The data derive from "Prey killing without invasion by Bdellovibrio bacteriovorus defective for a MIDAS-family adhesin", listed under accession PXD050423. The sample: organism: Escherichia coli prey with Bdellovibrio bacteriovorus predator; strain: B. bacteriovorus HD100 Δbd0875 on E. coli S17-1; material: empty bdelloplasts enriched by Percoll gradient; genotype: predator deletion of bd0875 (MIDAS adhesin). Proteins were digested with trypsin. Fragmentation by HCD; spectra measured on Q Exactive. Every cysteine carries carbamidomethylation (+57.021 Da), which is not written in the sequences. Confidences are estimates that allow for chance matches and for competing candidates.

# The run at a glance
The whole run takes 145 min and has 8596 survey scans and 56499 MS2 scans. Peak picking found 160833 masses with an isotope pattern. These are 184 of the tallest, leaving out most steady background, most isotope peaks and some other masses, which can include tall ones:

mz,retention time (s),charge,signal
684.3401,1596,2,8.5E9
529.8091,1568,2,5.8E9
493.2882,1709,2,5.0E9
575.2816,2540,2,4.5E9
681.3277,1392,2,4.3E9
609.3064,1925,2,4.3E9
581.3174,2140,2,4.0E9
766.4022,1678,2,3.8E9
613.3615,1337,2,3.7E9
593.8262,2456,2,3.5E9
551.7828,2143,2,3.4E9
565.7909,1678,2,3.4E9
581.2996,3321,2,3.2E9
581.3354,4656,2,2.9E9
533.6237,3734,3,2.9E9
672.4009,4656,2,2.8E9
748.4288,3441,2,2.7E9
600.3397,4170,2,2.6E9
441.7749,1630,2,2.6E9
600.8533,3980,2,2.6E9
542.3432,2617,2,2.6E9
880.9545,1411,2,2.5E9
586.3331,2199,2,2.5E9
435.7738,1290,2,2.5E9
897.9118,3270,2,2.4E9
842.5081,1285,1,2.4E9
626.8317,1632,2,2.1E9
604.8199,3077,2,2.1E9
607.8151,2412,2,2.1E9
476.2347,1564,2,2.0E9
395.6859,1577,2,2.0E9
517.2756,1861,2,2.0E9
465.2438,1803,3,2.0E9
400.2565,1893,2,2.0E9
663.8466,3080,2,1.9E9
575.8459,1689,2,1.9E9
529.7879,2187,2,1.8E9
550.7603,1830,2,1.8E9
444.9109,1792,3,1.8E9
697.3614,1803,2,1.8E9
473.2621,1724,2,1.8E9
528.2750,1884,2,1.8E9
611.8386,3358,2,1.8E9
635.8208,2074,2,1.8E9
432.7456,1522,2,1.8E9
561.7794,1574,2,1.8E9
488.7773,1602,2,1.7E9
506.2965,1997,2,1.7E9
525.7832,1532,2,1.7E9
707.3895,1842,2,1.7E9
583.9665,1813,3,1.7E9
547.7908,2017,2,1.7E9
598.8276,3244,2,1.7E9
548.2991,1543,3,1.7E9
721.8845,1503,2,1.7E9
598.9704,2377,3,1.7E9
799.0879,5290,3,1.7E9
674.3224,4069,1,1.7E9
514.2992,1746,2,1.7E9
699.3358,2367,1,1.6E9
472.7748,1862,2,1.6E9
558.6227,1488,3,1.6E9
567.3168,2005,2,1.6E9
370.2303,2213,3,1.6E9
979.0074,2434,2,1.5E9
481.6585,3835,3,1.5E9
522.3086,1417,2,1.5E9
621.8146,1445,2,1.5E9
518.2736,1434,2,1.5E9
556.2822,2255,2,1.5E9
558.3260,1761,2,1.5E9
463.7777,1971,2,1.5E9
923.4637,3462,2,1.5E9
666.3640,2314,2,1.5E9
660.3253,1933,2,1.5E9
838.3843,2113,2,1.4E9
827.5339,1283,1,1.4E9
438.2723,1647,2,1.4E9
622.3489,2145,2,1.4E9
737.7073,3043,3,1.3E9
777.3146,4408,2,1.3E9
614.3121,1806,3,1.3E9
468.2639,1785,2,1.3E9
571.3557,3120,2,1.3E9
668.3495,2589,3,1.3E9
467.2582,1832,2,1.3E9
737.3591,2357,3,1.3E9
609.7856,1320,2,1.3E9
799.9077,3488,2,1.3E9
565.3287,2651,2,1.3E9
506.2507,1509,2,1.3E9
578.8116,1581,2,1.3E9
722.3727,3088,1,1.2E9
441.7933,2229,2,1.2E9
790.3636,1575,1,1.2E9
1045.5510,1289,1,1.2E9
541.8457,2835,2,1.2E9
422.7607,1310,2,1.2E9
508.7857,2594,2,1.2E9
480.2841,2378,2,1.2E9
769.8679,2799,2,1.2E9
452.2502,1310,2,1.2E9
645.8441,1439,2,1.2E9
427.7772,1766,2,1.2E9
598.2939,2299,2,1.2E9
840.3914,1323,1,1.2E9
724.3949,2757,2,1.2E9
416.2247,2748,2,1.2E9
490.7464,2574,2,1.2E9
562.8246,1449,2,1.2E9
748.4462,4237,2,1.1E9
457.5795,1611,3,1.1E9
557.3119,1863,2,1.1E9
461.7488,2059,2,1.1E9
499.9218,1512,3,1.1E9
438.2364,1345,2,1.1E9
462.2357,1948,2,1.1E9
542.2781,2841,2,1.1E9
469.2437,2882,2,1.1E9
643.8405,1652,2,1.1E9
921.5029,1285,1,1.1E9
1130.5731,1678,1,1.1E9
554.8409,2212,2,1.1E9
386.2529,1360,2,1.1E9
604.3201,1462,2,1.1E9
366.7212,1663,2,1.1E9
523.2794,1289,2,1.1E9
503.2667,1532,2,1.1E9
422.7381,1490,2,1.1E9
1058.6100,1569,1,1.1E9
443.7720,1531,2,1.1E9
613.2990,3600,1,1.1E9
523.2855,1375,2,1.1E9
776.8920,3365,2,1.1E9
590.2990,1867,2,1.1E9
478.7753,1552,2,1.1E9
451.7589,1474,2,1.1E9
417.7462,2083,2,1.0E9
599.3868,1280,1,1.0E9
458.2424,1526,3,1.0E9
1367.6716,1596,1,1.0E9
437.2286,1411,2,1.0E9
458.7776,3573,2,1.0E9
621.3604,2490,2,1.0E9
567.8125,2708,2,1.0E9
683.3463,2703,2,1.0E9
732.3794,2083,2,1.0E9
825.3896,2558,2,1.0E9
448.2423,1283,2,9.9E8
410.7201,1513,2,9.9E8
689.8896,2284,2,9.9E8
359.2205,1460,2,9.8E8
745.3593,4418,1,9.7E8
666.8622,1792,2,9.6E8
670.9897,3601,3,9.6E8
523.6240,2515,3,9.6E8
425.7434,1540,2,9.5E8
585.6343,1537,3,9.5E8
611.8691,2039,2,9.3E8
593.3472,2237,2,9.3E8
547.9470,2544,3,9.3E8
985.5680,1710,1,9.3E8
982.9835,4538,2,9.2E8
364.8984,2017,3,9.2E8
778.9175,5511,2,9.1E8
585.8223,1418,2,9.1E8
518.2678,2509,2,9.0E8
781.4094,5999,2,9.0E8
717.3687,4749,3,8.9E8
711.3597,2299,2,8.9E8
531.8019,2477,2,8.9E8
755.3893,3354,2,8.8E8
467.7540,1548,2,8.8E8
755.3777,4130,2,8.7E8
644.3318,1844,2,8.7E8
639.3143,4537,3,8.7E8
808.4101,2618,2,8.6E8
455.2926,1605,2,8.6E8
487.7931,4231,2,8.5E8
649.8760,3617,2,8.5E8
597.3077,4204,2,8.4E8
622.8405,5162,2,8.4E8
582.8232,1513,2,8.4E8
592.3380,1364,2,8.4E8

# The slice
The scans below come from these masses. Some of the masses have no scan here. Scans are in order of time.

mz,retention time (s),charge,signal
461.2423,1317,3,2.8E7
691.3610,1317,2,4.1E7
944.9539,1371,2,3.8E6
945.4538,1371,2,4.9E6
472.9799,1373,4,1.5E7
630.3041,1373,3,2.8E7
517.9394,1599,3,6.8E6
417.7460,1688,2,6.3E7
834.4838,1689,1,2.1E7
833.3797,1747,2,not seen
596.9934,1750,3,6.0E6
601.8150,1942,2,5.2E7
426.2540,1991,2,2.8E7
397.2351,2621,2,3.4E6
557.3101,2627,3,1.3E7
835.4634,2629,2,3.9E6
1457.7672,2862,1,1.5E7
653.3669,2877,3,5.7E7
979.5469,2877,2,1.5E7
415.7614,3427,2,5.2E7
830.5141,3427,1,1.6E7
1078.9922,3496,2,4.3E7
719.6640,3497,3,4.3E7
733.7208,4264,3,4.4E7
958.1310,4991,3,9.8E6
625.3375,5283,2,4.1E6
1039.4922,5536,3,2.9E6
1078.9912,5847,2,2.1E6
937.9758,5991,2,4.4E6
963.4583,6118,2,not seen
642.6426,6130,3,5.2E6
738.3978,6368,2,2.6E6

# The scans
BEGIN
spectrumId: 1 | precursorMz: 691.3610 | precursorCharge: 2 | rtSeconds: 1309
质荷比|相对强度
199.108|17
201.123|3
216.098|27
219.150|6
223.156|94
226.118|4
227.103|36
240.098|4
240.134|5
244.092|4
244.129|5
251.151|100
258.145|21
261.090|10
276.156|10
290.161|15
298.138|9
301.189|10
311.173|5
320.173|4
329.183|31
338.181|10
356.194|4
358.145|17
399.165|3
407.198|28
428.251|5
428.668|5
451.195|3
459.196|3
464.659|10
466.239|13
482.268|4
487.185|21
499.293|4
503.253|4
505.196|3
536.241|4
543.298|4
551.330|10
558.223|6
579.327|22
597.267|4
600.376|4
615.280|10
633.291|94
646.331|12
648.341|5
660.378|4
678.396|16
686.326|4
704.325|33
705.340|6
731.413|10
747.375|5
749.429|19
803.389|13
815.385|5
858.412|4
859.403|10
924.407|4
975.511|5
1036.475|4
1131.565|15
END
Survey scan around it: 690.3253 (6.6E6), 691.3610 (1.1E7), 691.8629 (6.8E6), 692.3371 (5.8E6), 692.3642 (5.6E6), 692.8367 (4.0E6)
Call: HLSQLVAPEMEK, 99%
Peak annotations:
  251.151 b2
  223.156 a2
  633.291 y5
  227.103 internal-PE
  704.325 y6
  329.183 internal-LSQ
  407.198 y3
  216.098 internal-SQ
  579.327 b5
  487.185 internal-PEME
  258.145 y2-H2O
  749.429 b7
  199.108 internal-PE-CO
  358.145 internal-PEM
  678.396 b6
  1131.565 y10
  803.389 y7
  466.239 b4
  338.181 b3
  551.330 a5
  276.156 y2
  731.413 b7-H2O
  261.090 internal-EM
  615.280 y5-H2O
  298.138 internal-APE
  428.251 internal-SQLV
  975.511 b9
  311.173 internal-LSQ-H2O
  686.326 y6-H2O
  536.241 y4
  660.378 b6-H2O
  320.173 b3-H2O
  201.123 internal-LS

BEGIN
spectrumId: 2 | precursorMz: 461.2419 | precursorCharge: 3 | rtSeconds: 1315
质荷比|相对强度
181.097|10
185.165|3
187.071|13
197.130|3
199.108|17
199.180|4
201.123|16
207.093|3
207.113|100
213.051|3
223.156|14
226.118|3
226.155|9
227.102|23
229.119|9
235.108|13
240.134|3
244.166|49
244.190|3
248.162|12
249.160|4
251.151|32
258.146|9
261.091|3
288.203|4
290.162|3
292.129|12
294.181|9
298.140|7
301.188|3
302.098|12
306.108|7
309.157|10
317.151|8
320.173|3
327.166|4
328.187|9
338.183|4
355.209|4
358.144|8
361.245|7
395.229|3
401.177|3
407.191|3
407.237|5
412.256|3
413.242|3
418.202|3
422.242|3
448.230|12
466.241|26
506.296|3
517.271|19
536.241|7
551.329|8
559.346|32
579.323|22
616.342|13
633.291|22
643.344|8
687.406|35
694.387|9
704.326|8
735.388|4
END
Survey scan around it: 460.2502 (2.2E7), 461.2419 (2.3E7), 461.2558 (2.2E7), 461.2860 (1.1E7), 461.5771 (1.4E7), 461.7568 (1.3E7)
The same neutral mass as scan 1, in a different charge state and at about the same time. Recurring here: that scan's b2, b3, b4, b5, y3, y4, y5 and y6.
Call: HLSQLVAPEMEK, 99%
Peak annotations:
  251.151 b2
  466.241 b4
  579.323 b5
  633.291 y5
  223.156 a2
  448.230 b4-H2O
  258.146 y2-H2O
  317.151 y5^2+
  358.144 internal-PEM
  704.326 y6
  551.329 a5
  536.241 y4
  298.140 internal-APE
  338.183 b3
  407.191 y3
  320.173 b3-H2O
  290.162 b5^2+
  412.256 internal-QLVA

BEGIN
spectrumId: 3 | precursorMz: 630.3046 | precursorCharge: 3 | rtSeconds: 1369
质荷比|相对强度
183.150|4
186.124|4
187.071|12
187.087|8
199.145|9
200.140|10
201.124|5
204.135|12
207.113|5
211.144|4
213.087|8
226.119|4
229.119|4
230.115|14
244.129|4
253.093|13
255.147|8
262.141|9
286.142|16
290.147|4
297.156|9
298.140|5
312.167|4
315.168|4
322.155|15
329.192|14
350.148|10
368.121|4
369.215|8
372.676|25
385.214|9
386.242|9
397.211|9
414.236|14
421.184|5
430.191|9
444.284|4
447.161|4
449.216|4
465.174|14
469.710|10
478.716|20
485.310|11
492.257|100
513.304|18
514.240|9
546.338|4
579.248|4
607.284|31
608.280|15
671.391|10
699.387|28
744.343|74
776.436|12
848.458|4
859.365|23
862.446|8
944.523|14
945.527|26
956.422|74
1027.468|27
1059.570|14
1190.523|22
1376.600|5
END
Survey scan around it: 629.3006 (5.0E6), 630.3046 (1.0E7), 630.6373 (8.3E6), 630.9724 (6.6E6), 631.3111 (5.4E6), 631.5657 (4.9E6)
Call: KGEVVWYAPDHDYGPR, 99%
Peak annotations:
  492.257 y4
  744.343 y6
  956.422 y8
  607.284 y5
  699.387 b6
  1027.468 y9
  372.676 y6^2+
  859.365 y7
  1190.523 y10
  478.716 y8^2+
  513.304 b5
  286.142 internal-GEV
  322.155 internal-WY-CO
  465.174 internal-PDHD
  329.192 y3
  414.236 b4
  253.093 internal-DH
  187.071 internal-GE
  485.310 a5
  350.148 internal-WY
  671.391 a6
  469.710 y8-H2O^2+
  514.240 y9^2+
  199.145 internal-VV
  397.211 b4-NH3
  297.156 b3-H2O
  386.242 a4
  430.191 y7^2+
  255.147 y2-NH3
  862.446 b7
  213.087 internal-PD
  1376.600 y11
  298.140 b3-NH3
  201.124 internal-EV-CO
  421.184 y7-H2O^2+
  186.124 b2
  315.168 b3
  312.167 y3-NH3
  368.121 internal-DHD
  449.216 internal-VWY
  229.119 internal-EV

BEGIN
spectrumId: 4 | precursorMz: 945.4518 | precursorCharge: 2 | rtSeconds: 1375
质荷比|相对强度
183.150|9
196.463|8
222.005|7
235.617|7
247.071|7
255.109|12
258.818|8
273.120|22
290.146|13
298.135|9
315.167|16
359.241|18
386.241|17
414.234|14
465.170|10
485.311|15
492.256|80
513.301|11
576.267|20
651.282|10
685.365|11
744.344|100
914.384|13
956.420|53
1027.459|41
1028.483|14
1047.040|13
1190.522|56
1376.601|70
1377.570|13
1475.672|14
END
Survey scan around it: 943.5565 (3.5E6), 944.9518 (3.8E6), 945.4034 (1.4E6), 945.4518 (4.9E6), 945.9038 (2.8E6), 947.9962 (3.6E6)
Call: KGEVVWYAPDHDYGPR with an M+1 precursor, 99%
Peak annotations:
  744.344 y6
  492.256 y4
  1376.601 y11
  1190.522 y10
  956.420 y8
  1027.459 y9
  386.241 a4
  315.167 b3
  485.311 a5
  414.234 b4
  1475.672 y12
  513.301 b5
  465.170 internal-PDHD

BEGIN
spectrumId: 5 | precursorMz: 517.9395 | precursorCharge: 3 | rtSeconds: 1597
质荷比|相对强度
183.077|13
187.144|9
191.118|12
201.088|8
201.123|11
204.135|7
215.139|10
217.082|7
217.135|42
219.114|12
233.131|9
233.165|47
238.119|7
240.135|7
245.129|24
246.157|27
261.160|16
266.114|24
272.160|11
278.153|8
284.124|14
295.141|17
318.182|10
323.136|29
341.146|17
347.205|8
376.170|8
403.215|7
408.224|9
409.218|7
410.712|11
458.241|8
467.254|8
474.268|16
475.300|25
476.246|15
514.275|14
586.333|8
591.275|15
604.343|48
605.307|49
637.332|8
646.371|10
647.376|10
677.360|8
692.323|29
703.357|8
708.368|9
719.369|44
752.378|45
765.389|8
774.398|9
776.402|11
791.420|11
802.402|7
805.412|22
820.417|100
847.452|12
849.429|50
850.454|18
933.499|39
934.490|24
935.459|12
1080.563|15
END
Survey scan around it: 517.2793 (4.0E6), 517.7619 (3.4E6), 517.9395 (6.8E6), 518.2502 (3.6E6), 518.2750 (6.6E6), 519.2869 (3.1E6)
Call: EATGLFLTDETARK, 99%
Peak annotations:
  820.417 y7
  604.343 y5
  719.369 y6
  933.499 y8
  475.300 y4
  341.146 b4-H2O
  1080.563 y9
  284.124 b3-H2O
  183.077 b2-H2O
  410.712 y7^2+
  272.160 internal-TGL
  776.402 parent^2+
  318.182 internal-GLF
  467.254 y8^2+
  586.333 y5-H2O
  201.088 b2
  703.357 b13^2+
  802.402 y7-H2O

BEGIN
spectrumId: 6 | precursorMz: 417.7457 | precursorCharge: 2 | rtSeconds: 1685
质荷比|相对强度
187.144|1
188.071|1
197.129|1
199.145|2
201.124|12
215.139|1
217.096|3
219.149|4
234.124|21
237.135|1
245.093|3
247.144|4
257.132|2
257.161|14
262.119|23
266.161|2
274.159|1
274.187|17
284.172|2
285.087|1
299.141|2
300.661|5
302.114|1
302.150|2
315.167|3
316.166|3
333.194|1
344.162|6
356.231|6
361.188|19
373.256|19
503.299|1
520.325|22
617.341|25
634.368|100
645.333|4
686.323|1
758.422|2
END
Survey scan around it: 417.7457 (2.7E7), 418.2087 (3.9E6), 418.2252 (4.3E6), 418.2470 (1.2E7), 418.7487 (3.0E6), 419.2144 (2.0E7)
Call: SINFVVR, 95%
Peak annotations:
  634.368 y5
  617.341 y5-NH3
  262.119 internal-NF
  520.325 y4
  234.124 internal-NF-CO
  373.256 y3
  361.188 internal-NFV
  274.187 y2
  257.161 y2-NH3
  201.124 b2
  356.231 y3-NH3
  219.149 internal-FV-CO
  247.144 internal-FV
  315.167 b3
  199.145 internal-VV
  503.299 y4-NH3

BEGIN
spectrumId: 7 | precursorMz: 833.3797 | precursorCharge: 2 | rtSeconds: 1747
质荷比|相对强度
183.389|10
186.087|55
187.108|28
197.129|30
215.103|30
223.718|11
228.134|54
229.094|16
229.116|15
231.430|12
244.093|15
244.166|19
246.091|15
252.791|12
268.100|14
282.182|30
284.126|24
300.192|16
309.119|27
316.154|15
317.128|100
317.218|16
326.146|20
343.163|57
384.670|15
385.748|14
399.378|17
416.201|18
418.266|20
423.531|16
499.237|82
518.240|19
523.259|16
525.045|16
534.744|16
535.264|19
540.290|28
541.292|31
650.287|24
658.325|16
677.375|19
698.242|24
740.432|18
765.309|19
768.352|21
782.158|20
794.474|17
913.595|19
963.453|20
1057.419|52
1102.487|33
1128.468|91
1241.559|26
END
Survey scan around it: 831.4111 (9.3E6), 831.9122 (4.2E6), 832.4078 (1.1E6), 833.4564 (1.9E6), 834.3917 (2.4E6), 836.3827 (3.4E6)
Call: NNPVIAYEDDCVTR, 99%
Peak annotations:
  1128.468 y9
  1057.419 y8
  309.119 b3-NH3
  1241.559 y10
  650.287 y5
  326.146 b3
  518.240 y4-NH3
  535.264 y4
  765.309 y6
  229.094 b2

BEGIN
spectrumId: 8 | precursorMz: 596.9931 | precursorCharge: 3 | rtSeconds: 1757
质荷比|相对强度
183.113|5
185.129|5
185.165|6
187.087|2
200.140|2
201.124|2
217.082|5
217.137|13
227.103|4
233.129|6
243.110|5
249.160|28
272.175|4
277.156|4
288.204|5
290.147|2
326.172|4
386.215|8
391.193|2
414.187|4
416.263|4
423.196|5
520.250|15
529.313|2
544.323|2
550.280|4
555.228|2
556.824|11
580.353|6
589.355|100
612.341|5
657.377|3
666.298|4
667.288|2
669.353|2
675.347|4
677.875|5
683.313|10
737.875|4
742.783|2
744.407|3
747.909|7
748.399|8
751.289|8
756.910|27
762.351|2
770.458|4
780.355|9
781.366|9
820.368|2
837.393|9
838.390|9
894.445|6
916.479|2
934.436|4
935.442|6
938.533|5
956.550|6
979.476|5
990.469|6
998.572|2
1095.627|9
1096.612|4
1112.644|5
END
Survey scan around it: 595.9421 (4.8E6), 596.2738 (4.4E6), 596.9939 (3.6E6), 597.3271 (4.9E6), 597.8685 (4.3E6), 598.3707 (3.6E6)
Call: YIGTNQPEVLTEIRR, 60%
Peak annotations:
  249.160 a2
  756.910 y13^2+
  556.824 y9^2+
  748.399 y13-NH3^2+
  747.909 y13-H2O^2+
  1112.644 y9
  612.341 y10-NH3^2+
  677.875 y11^2+
  326.172 internal-PEV
  277.156 b2
  770.458 y6-NH3
  998.572 y8-NH3

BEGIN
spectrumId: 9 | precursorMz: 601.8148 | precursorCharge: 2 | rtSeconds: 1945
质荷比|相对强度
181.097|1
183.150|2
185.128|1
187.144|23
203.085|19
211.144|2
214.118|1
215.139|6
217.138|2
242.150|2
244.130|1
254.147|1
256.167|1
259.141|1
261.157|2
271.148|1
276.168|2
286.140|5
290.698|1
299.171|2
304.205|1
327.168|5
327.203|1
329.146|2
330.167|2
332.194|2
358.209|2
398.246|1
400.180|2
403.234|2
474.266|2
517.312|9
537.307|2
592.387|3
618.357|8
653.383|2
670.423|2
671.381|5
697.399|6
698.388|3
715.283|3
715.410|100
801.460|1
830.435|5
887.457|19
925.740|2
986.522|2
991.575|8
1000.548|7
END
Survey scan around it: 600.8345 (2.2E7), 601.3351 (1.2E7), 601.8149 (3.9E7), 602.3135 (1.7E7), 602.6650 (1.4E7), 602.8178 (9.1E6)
Call: AMIGDPTGALTR, 99%
Peak annotations:
  715.410 y7
  187.144 internal-LT-CO
  887.457 y9
  203.085 b2
  517.312 y5
  618.357 y6
  1000.548 y10
  697.399 y7-H2O
  215.139 internal-LT
  830.435 y8
  286.140 internal-IGD
  327.168 internal-PTGA
  698.388 y7-NH3
  358.209 y7^2+
  242.150 internal-GAL
  276.168 y2
  259.141 y2-NH3
  185.128 internal-AL

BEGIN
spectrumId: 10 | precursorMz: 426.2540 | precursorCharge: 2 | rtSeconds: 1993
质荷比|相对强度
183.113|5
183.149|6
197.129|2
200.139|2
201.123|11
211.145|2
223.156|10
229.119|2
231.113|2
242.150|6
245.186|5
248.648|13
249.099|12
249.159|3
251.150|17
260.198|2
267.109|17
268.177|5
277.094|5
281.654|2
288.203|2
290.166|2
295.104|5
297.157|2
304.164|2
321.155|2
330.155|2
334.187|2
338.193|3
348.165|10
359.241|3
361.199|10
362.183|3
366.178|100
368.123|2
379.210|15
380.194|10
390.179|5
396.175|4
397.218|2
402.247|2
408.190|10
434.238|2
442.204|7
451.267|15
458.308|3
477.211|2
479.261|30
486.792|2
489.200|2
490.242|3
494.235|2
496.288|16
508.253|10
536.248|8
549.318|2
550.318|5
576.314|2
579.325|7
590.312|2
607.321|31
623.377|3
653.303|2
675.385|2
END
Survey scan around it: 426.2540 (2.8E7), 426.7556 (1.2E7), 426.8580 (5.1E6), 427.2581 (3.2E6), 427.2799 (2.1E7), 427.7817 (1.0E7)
Call: VEHIQIL, 65%
Peak annotations:
  366.178 b3
  607.321 b5
  479.261 b4
  251.150 internal-HI
  267.109 internal-EH
  451.267 a4
  379.210 internal-HIQ
  249.099 internal-EH-H2O
  201.123 a2
  348.165 b3-H2O
  223.156 internal-HI-CO
  508.253 internal-EHIQ
  380.194 internal-EHI
  579.325 a5
  242.150 internal-IQ
  245.186 y2
  362.183 internal-EHI-H2O
  304.164 b5^2+
  229.119 b2

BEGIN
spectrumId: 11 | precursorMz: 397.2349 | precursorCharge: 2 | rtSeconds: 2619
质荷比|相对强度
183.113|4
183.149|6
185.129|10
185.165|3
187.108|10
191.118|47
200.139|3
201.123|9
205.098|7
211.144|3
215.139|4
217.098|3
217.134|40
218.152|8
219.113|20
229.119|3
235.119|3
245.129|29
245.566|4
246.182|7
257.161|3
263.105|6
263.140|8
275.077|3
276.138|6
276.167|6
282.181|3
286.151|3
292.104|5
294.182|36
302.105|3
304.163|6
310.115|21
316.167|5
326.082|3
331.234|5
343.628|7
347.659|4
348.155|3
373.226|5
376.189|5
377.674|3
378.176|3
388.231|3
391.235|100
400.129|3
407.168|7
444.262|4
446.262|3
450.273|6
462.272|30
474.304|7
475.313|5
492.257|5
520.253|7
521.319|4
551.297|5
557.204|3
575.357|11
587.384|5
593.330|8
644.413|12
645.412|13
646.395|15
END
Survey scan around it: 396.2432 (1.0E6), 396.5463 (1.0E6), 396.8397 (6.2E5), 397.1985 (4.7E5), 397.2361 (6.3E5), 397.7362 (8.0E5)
Call: FALAPFK, 99%
Peak annotations:
  391.235 y3
  191.118 a2
  217.134 internal-PF-CO
  294.182 y2
  462.272 y4
  245.129 internal-PF
  219.113 b2
  646.395 y6
  575.357 y5
  185.129 internal-AL
  316.167 internal-APF
  373.226 y3-H2O
  444.262 y4-H2O
  388.231 parent-H2O^2+
  282.181 internal-LAP
Probably co-isolated: DGHPLFAGFVK [z=3] - y2 246.182, b3 310.115, b4 407.168, y4 450.273, b5 520.253

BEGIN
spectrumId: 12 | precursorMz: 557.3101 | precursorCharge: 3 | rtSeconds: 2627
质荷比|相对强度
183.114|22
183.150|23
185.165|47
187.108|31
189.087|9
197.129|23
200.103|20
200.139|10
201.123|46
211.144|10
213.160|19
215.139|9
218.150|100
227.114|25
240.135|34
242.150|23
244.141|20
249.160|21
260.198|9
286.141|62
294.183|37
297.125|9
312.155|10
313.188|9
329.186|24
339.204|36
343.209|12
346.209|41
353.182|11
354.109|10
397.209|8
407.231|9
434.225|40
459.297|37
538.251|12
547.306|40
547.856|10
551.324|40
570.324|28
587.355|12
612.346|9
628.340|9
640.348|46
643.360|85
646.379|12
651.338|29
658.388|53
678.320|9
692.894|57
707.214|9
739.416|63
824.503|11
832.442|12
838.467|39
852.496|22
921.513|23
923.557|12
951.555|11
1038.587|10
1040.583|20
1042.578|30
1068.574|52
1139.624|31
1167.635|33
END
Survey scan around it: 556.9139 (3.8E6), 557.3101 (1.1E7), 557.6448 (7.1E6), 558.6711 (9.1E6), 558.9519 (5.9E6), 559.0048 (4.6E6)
Call: GDLVSRPIGEVLSEAK, 99%
Peak annotations:
  218.150 y2
  643.360 y12^2+
  286.141 b3
  692.894 y13^2+
  201.123 y2-NH3
  547.306 y5
  434.225 y4
  1042.578 y10
  329.186 y3-H2O
  832.442 y8
  646.379 y6
  343.209 internal-VSR
  200.139 y2-H2O
  628.340 b6
  397.209 internal-PIGE

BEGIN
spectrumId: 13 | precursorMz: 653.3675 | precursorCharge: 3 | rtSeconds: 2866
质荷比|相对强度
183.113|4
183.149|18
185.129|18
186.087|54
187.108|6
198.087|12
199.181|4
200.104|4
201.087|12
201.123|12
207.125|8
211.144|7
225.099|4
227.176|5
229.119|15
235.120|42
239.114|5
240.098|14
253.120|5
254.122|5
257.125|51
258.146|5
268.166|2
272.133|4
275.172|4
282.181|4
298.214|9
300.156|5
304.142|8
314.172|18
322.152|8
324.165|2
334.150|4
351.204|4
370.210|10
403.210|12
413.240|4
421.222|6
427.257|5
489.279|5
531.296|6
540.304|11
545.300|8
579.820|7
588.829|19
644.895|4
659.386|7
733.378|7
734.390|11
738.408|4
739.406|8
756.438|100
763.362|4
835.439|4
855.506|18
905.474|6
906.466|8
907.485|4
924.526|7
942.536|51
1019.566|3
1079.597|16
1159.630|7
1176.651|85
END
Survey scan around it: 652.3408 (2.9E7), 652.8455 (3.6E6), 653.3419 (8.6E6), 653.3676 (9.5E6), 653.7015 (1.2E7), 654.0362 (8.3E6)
Call: NAALLAEVPHSVPAVTVNR, 99%
Peak annotations:
  756.438 y7
  1176.651 y11
  186.087 b2
  942.536 y9
  257.125 b3
  235.120 internal-PH
  588.829 y11^2+
  185.129 internal-AL
  855.506 y8
  314.172 internal-LAE
  1079.597 y10
  229.119 internal-EV
  240.098 b3-NH3
  201.123 internal-VT
  201.087 internal-AE
  540.304 y10^2+
  370.210 b4
  298.214 internal-ALL
  304.142 internal-PHS-H2O
  207.125 internal-PH-CO
  739.406 y7-NH3
  322.152 internal-PHS
  1159.630 y11-NH3
  924.526 y9-H2O
  579.820 y11-H2O^2+
  659.386 y6
  421.222 internal-VPHS
  187.108 internal-SV
  531.296 y10-H2O^2+
  227.176 internal-LL
  239.114 b3-H2O
  300.156 internal-AEV
  427.257 internal-LLAE
  489.279 y4
  738.408 y14^2+
  413.240 internal-LAEV
  272.133 y2-NH3
  183.113 internal-VT-H2O
  225.099 internal-HS
  199.181 internal-LL-CO
  268.166 internal-VPA
  324.165 internal-HSV

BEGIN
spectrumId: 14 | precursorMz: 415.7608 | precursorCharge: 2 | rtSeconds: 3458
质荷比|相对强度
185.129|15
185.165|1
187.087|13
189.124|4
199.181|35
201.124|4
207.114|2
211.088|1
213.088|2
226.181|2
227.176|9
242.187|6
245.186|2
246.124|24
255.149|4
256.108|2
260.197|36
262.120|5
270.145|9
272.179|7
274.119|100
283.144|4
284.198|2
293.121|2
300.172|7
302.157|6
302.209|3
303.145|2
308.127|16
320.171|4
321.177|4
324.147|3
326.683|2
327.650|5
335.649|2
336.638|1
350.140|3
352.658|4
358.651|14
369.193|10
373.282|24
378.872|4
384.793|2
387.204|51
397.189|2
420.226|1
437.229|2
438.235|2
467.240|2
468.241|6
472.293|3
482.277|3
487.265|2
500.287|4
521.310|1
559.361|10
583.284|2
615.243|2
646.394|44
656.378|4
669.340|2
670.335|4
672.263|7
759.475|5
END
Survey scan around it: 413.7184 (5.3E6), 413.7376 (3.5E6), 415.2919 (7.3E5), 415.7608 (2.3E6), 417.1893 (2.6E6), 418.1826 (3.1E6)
Call: ALSWLLK, 98%
Peak annotations:
  387.204 internal-LSW
  646.394 y5
  260.197 y2
  373.282 y3
  185.129 b2
  559.361 y4
  369.193 internal-LSW-H2O
  242.187 y2-H2O
  759.475 y6
  500.287 internal-LSWL

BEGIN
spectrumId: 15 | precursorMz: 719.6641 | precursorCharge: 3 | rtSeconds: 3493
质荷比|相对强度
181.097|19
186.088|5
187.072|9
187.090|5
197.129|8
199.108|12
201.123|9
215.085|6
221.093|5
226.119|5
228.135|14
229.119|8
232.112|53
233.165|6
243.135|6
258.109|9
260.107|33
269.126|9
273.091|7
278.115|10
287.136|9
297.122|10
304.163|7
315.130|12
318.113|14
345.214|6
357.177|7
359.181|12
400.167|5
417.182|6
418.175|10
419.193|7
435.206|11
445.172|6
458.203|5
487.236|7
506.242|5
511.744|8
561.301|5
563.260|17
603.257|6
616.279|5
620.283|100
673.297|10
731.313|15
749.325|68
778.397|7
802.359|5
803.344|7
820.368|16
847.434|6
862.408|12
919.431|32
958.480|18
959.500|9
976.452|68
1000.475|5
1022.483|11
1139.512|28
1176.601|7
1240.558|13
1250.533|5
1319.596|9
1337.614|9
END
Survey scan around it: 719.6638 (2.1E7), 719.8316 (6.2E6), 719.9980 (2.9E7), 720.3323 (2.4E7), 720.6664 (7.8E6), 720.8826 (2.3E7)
Call: CVVQEGFPTYGGLEGGAMER, 99%
Peak annotations:
  620.283 y6
  976.452 y10
  749.325 y7
  232.112 a2
  260.107 b2
  919.431 y9
  1139.512 y11
  181.097 internal-PT-H2O
  563.260 y5
  820.368 b7
  731.313 y7-H2O
  228.135 internal-VQ
  1240.558 y12
  199.108 internal-PT
  315.130 internal-QEG
  359.181 b3
  862.408 y8
  435.206 y3
  297.122 internal-QEG-H2O
  673.297 b6
  278.115 internal-YGG
  418.175 y3-NH3
  1337.614 y13
  1319.596 y13-H2O
  258.109 internal-QE
  187.072 internal-EG
  287.136 y2-NH3
  304.163 y2
  419.193 internal-PTYG
  487.236 b4
  357.177 internal-VQE
  803.344 b7-NH3
  243.135 internal-LE
  603.257 y6-NH3
  506.242 y4
  221.093 internal-YG
  802.359 b7-H2O
  1000.475 b9-H2O
  186.088 internal-GGA
  616.279 b5

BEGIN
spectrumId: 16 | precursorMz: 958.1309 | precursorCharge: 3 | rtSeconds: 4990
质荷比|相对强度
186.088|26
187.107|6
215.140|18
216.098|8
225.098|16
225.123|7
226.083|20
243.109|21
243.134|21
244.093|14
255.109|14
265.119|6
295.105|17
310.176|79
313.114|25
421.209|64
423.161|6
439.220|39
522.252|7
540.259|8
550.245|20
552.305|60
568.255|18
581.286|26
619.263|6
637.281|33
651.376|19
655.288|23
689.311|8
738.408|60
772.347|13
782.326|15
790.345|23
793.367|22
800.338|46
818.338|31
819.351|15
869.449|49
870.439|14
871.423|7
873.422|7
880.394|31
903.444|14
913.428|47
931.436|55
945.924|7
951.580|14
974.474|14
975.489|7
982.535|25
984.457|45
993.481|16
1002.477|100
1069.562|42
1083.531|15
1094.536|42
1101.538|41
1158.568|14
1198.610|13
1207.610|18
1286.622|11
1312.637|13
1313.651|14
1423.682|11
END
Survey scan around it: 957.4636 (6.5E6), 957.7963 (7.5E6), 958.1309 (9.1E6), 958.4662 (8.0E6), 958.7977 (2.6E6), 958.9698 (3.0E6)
Call: ELGMHSYLAVGNGSQNESLM(ox)SVIEYK, 90%
Peak annotations:
  1002.477 b9
  310.176 y2
  421.209 y3-H2O
  552.305 y4
  738.408 y6
  931.436 b8
  913.428 b8-H2O
  800.338 b7-H2O
  984.457 b9-H2O
  1101.538 b10
  439.220 y3
  637.281 b6-H2O
  655.288 b6
  243.109 internal-QN
  243.134 b2
  226.083 internal-NE-H2O
  550.245 b5-H2O
  651.376 y5
  568.255 b5
  215.140 a2
  225.098 internal-HS
  1083.531 b10-H2O
  1158.568 b11
  903.444 a8
  974.474 a9
  244.093 internal-NE
  216.098 internal-SQ
  540.259 a5
  225.123 b2-H2O
  187.107 internal-SV

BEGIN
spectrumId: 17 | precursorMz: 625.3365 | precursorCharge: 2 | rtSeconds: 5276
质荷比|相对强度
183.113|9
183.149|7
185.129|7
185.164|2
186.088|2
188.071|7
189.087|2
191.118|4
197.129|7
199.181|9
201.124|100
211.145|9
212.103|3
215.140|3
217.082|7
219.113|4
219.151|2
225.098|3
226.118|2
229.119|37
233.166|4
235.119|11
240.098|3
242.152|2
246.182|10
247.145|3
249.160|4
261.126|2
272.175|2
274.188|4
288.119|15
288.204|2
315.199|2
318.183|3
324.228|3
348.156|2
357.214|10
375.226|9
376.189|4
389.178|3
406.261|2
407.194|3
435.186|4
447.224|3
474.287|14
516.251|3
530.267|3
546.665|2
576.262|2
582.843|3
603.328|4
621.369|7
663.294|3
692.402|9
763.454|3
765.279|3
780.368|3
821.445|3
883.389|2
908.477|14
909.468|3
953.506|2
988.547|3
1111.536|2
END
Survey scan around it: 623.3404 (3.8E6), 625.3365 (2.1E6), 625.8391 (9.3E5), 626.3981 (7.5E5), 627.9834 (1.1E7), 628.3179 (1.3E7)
Call: DLLSEAFVEVK, 99%
Peak annotations:
  201.124 a2
  229.119 b2
  288.119 internal-SEA
  908.477 y8
  246.182 y2
  357.214 y3-H2O
  375.226 y3
  692.402 y6
  217.082 internal-SE
  621.369 y5
  376.189 internal-FVE
  191.118 internal-AF-CO
  435.186 internal-SEAF
  219.113 internal-AF
  447.224 internal-EAFV
  318.183 internal-AFV
  247.145 internal-FV
  821.445 y7
  189.087 internal-SE-CO
  348.156 internal-EAF
  219.151 internal-FV-CO

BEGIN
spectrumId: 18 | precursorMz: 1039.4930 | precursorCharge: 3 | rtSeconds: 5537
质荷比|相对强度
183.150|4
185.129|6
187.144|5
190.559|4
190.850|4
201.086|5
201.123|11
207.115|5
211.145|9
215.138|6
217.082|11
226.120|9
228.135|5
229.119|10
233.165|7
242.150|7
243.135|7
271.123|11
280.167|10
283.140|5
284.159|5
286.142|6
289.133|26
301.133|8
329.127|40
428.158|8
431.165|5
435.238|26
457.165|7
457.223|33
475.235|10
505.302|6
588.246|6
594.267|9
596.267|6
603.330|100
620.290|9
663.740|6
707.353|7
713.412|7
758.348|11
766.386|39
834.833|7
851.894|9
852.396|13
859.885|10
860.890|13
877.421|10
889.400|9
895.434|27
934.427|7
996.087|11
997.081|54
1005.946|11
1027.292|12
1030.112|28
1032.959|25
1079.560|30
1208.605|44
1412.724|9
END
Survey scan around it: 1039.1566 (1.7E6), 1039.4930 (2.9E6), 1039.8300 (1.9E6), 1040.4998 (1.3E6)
Call: unidentified

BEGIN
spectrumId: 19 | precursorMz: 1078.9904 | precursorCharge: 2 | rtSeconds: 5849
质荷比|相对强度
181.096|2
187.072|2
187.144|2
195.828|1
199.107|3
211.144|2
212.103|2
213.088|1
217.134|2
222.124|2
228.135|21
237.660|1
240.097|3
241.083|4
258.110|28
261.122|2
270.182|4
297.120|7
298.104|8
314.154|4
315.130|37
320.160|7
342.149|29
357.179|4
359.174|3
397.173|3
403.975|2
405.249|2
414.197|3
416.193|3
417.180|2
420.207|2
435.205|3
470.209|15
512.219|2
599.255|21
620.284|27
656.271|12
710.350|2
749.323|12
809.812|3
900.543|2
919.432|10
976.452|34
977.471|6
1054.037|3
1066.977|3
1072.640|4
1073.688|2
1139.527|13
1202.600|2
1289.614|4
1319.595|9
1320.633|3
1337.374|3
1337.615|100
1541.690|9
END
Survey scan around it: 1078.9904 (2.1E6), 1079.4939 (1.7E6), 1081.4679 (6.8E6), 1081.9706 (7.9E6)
The same neutral mass as scan 15, in a different charge state, but 39 min later. Recurring here: scan 15's b3, y3, y6, y7, y9, y10, y11 and y13.
Call: CVVQEGFPTYGGLEGGAMER, 90%
Peak annotations:
  1337.615 y13
  315.130 internal-QEG
  976.452 y10
  258.110 internal-QE
  620.284 y6
  228.135 internal-VQ
  599.255 b5-NH3
  470.209 b4-NH3
  1139.527 y11
  656.271 b6-NH3
  749.323 y7
  919.432 y9
  1319.595 y13-H2O
  1541.690 y15
  297.120 internal-QEG-H2O
  357.179 internal-VQE
  359.174 b3
  414.197 internal-VQEG
  199.107 internal-PT
  240.097 internal-QE-H2O
  435.205 y3
  187.072 internal-EG
  181.096 internal-PT-H2O

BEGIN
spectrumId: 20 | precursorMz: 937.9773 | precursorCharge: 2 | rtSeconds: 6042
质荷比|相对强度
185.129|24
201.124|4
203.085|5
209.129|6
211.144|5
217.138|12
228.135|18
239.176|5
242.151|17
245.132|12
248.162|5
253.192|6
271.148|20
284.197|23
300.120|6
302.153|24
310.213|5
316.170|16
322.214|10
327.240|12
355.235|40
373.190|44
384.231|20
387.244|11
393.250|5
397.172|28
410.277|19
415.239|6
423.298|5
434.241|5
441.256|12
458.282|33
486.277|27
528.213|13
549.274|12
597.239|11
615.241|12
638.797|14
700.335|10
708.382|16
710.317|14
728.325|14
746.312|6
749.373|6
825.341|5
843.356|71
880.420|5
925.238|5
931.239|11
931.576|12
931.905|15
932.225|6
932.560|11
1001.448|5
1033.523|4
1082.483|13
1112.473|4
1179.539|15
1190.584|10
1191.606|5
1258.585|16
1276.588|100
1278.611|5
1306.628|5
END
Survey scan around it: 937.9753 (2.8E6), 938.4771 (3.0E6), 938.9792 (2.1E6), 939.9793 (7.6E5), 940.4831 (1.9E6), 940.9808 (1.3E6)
Call: IAMLGIPPSDMSIDWTK, 98%
Peak annotations:
  1276.588 y11
  373.190 internal-AMLG
  458.282 a5
  397.172 internal-PPSD
  486.277 b5
  185.129 b2
  302.153 internal-MLG
  284.197 internal-LGI
  1258.585 y11-H2O
  316.170 b3
  1179.539 y10
  638.797 y11^2+
  528.213 internal-PPSDM
  1082.483 y9
  549.274 y4
  615.241 internal-PPSDMS
  415.239 internal-MLGI
  300.120 internal-PSD
  749.373 y6
  248.162 y2
  434.241 y3
  880.420 y7

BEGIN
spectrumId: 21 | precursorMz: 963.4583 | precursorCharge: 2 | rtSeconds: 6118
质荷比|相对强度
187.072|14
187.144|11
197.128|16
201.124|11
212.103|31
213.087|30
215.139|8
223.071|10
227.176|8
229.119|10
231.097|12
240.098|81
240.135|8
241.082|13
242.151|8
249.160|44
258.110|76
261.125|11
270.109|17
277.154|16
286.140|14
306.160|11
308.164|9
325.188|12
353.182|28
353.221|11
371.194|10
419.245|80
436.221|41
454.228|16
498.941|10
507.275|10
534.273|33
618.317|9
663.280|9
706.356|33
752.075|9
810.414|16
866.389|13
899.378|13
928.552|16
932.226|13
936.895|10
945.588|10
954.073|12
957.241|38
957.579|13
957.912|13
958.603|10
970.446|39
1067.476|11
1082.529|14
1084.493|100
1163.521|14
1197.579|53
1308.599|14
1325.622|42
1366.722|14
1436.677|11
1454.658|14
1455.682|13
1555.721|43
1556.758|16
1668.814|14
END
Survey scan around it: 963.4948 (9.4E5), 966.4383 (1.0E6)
Call: EQLTEQLNCYLDLMR, 99%
Peak annotations:
  1084.493 y8
  240.098 b2-H2O
  419.245 y3
  258.110 b2
  1197.579 y9
  249.160 internal-YL-CO
  1555.721 y12
  1325.622 y10
  970.446 y7
  534.273 y4
  213.087 internal-TE-H2O
  353.182 b3-H2O
  810.414 y6
  277.154 internal-YL
  454.228 b4-H2O
  197.128 internal-LT-H2O
  1668.814 y13
  1308.599 y10-NH3
  241.082 b2-NH3
  231.097 internal-TE
  306.160 y2
  187.144 internal-LT-CO
  1067.476 y8-NH3
  201.124 internal-LD-CO
  1436.677 y11-H2O
  229.119 internal-LD
  371.194 b3
  215.139 internal-LT
  242.151 internal-QL

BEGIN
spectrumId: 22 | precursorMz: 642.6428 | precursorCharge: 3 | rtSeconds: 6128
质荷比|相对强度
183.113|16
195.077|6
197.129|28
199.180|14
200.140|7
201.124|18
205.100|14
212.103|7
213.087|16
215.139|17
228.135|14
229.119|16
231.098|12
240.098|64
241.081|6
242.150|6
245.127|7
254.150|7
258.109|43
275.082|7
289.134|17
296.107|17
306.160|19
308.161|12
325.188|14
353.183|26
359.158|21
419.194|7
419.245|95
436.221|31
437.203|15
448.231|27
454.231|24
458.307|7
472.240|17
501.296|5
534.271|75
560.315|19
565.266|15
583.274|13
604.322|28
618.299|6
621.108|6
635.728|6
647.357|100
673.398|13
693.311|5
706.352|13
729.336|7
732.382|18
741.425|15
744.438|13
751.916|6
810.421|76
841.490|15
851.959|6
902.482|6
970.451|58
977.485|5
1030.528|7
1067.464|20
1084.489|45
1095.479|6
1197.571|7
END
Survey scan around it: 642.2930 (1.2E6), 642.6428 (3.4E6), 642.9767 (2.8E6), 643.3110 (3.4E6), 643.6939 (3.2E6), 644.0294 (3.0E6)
The same neutral mass as scan 21, in a different charge state and at about the same time. Recurring here: scan 21's b2, y2, y3, y4, y6, y7, y8 and y9.
Call: EQLTEQLNCYLDLMR, 99%
Peak annotations:
  647.357 y5
  419.245 y3
  810.421 y6
  534.271 y4
  240.098 b2-H2O
  970.451 y7
  1084.489 y8
  258.109 b2
  197.129 internal-LT-H2O
  353.183 b3-H2O
  454.231 b4-H2O
  359.158 internal-TEQ
  1067.464 y8-NH3
  306.160 y2
  201.124 internal-LD-CO
  215.139 internal-LT
  289.134 y2-NH3
  472.240 b4
  229.119 internal-LD
  213.087 internal-TE-H2O
  228.135 internal-LN
  583.274 b5-H2O
  231.098 internal-TE
  1197.571 y9
  275.082 internal-NC
  200.140 internal-LN-CO
  729.336 b6
  242.150 internal-QL
  241.081 b2-NH3

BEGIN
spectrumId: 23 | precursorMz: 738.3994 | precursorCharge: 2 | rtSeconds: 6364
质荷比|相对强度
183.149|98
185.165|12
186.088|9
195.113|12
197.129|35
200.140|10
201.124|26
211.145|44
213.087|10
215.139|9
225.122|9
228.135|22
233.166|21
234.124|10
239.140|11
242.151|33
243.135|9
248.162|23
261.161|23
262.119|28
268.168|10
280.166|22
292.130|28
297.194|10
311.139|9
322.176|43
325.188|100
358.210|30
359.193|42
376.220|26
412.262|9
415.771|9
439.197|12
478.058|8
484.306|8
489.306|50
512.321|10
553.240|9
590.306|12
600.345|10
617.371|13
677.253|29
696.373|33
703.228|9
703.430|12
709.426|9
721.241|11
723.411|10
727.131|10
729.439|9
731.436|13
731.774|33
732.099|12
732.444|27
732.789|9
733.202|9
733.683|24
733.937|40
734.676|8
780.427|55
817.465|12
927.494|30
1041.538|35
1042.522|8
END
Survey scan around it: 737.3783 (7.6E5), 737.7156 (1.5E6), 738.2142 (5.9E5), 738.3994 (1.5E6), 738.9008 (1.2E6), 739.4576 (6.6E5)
Call: (pyro)-QLPLNFYQIQTK, 99%
Peak annotations:
  325.188 internal-PLN
  780.427 y6
  489.306 y4
  322.176 b3
  359.193 y3-NH3
  1041.538 y8
  197.129 a2
  696.373 b6
  927.494 y7
  358.210 y3-H2O
  376.220 y3
  248.162 y2
  617.371 y5
  439.197 internal-FYQ
  225.122 b2
  553.240 internal-NFYQ

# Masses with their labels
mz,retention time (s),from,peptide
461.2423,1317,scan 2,HLSQLVAPEMEK
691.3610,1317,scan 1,HLSQLVAPEMEK
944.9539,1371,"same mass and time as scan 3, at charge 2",KGEVVWYAPDHDYGPR
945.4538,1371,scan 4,KGEVVWYAPDHDYGPR with an M+1 precursor
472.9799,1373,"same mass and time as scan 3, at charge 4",KGEVVWYAPDHDYGPR
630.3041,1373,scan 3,KGEVVWYAPDHDYGPR
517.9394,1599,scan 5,EATGLFLTDETARK
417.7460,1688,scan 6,SINFVVR
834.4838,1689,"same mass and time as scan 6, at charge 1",SINFVVR
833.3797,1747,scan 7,NNPVIAYEDDCVTR
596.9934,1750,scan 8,YIGTNQPEVLTEIRR (uncertain)
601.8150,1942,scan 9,AMIGDPTGALTR
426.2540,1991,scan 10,VEHIQIL (uncertain)
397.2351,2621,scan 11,FALAPFK
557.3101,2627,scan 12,GDLVSRPIGEVLSEAK
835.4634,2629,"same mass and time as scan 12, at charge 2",GDLVSRPIGEVLSEAK
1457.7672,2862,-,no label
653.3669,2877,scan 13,NAALLAEVPHSVPAVTVNR
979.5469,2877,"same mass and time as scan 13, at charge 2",NAALLAEVPHSVPAVTVNR
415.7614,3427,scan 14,ALSWLLK
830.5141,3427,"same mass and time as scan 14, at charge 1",ALSWLLK
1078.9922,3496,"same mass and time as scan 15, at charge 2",CVVQEGFPTYGGLEGGAMER
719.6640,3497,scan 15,CVVQEGFPTYGGLEGGAMER
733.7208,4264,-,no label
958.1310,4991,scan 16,ELGMHSYLAVGNGSQNESLM(ox)SVIEYK
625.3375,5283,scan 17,DLLSEAFVEVK
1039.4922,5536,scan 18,no label
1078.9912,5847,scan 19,CVVQEGFPTYGGLEGGAMER
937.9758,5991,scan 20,IAMLGIPPSDMSIDWTK
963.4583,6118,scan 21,EQLTEQLNCYLDLMR
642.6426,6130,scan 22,EQLTEQLNCYLDLMR
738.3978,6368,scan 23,(pyro)-QLPLNFYQIQTK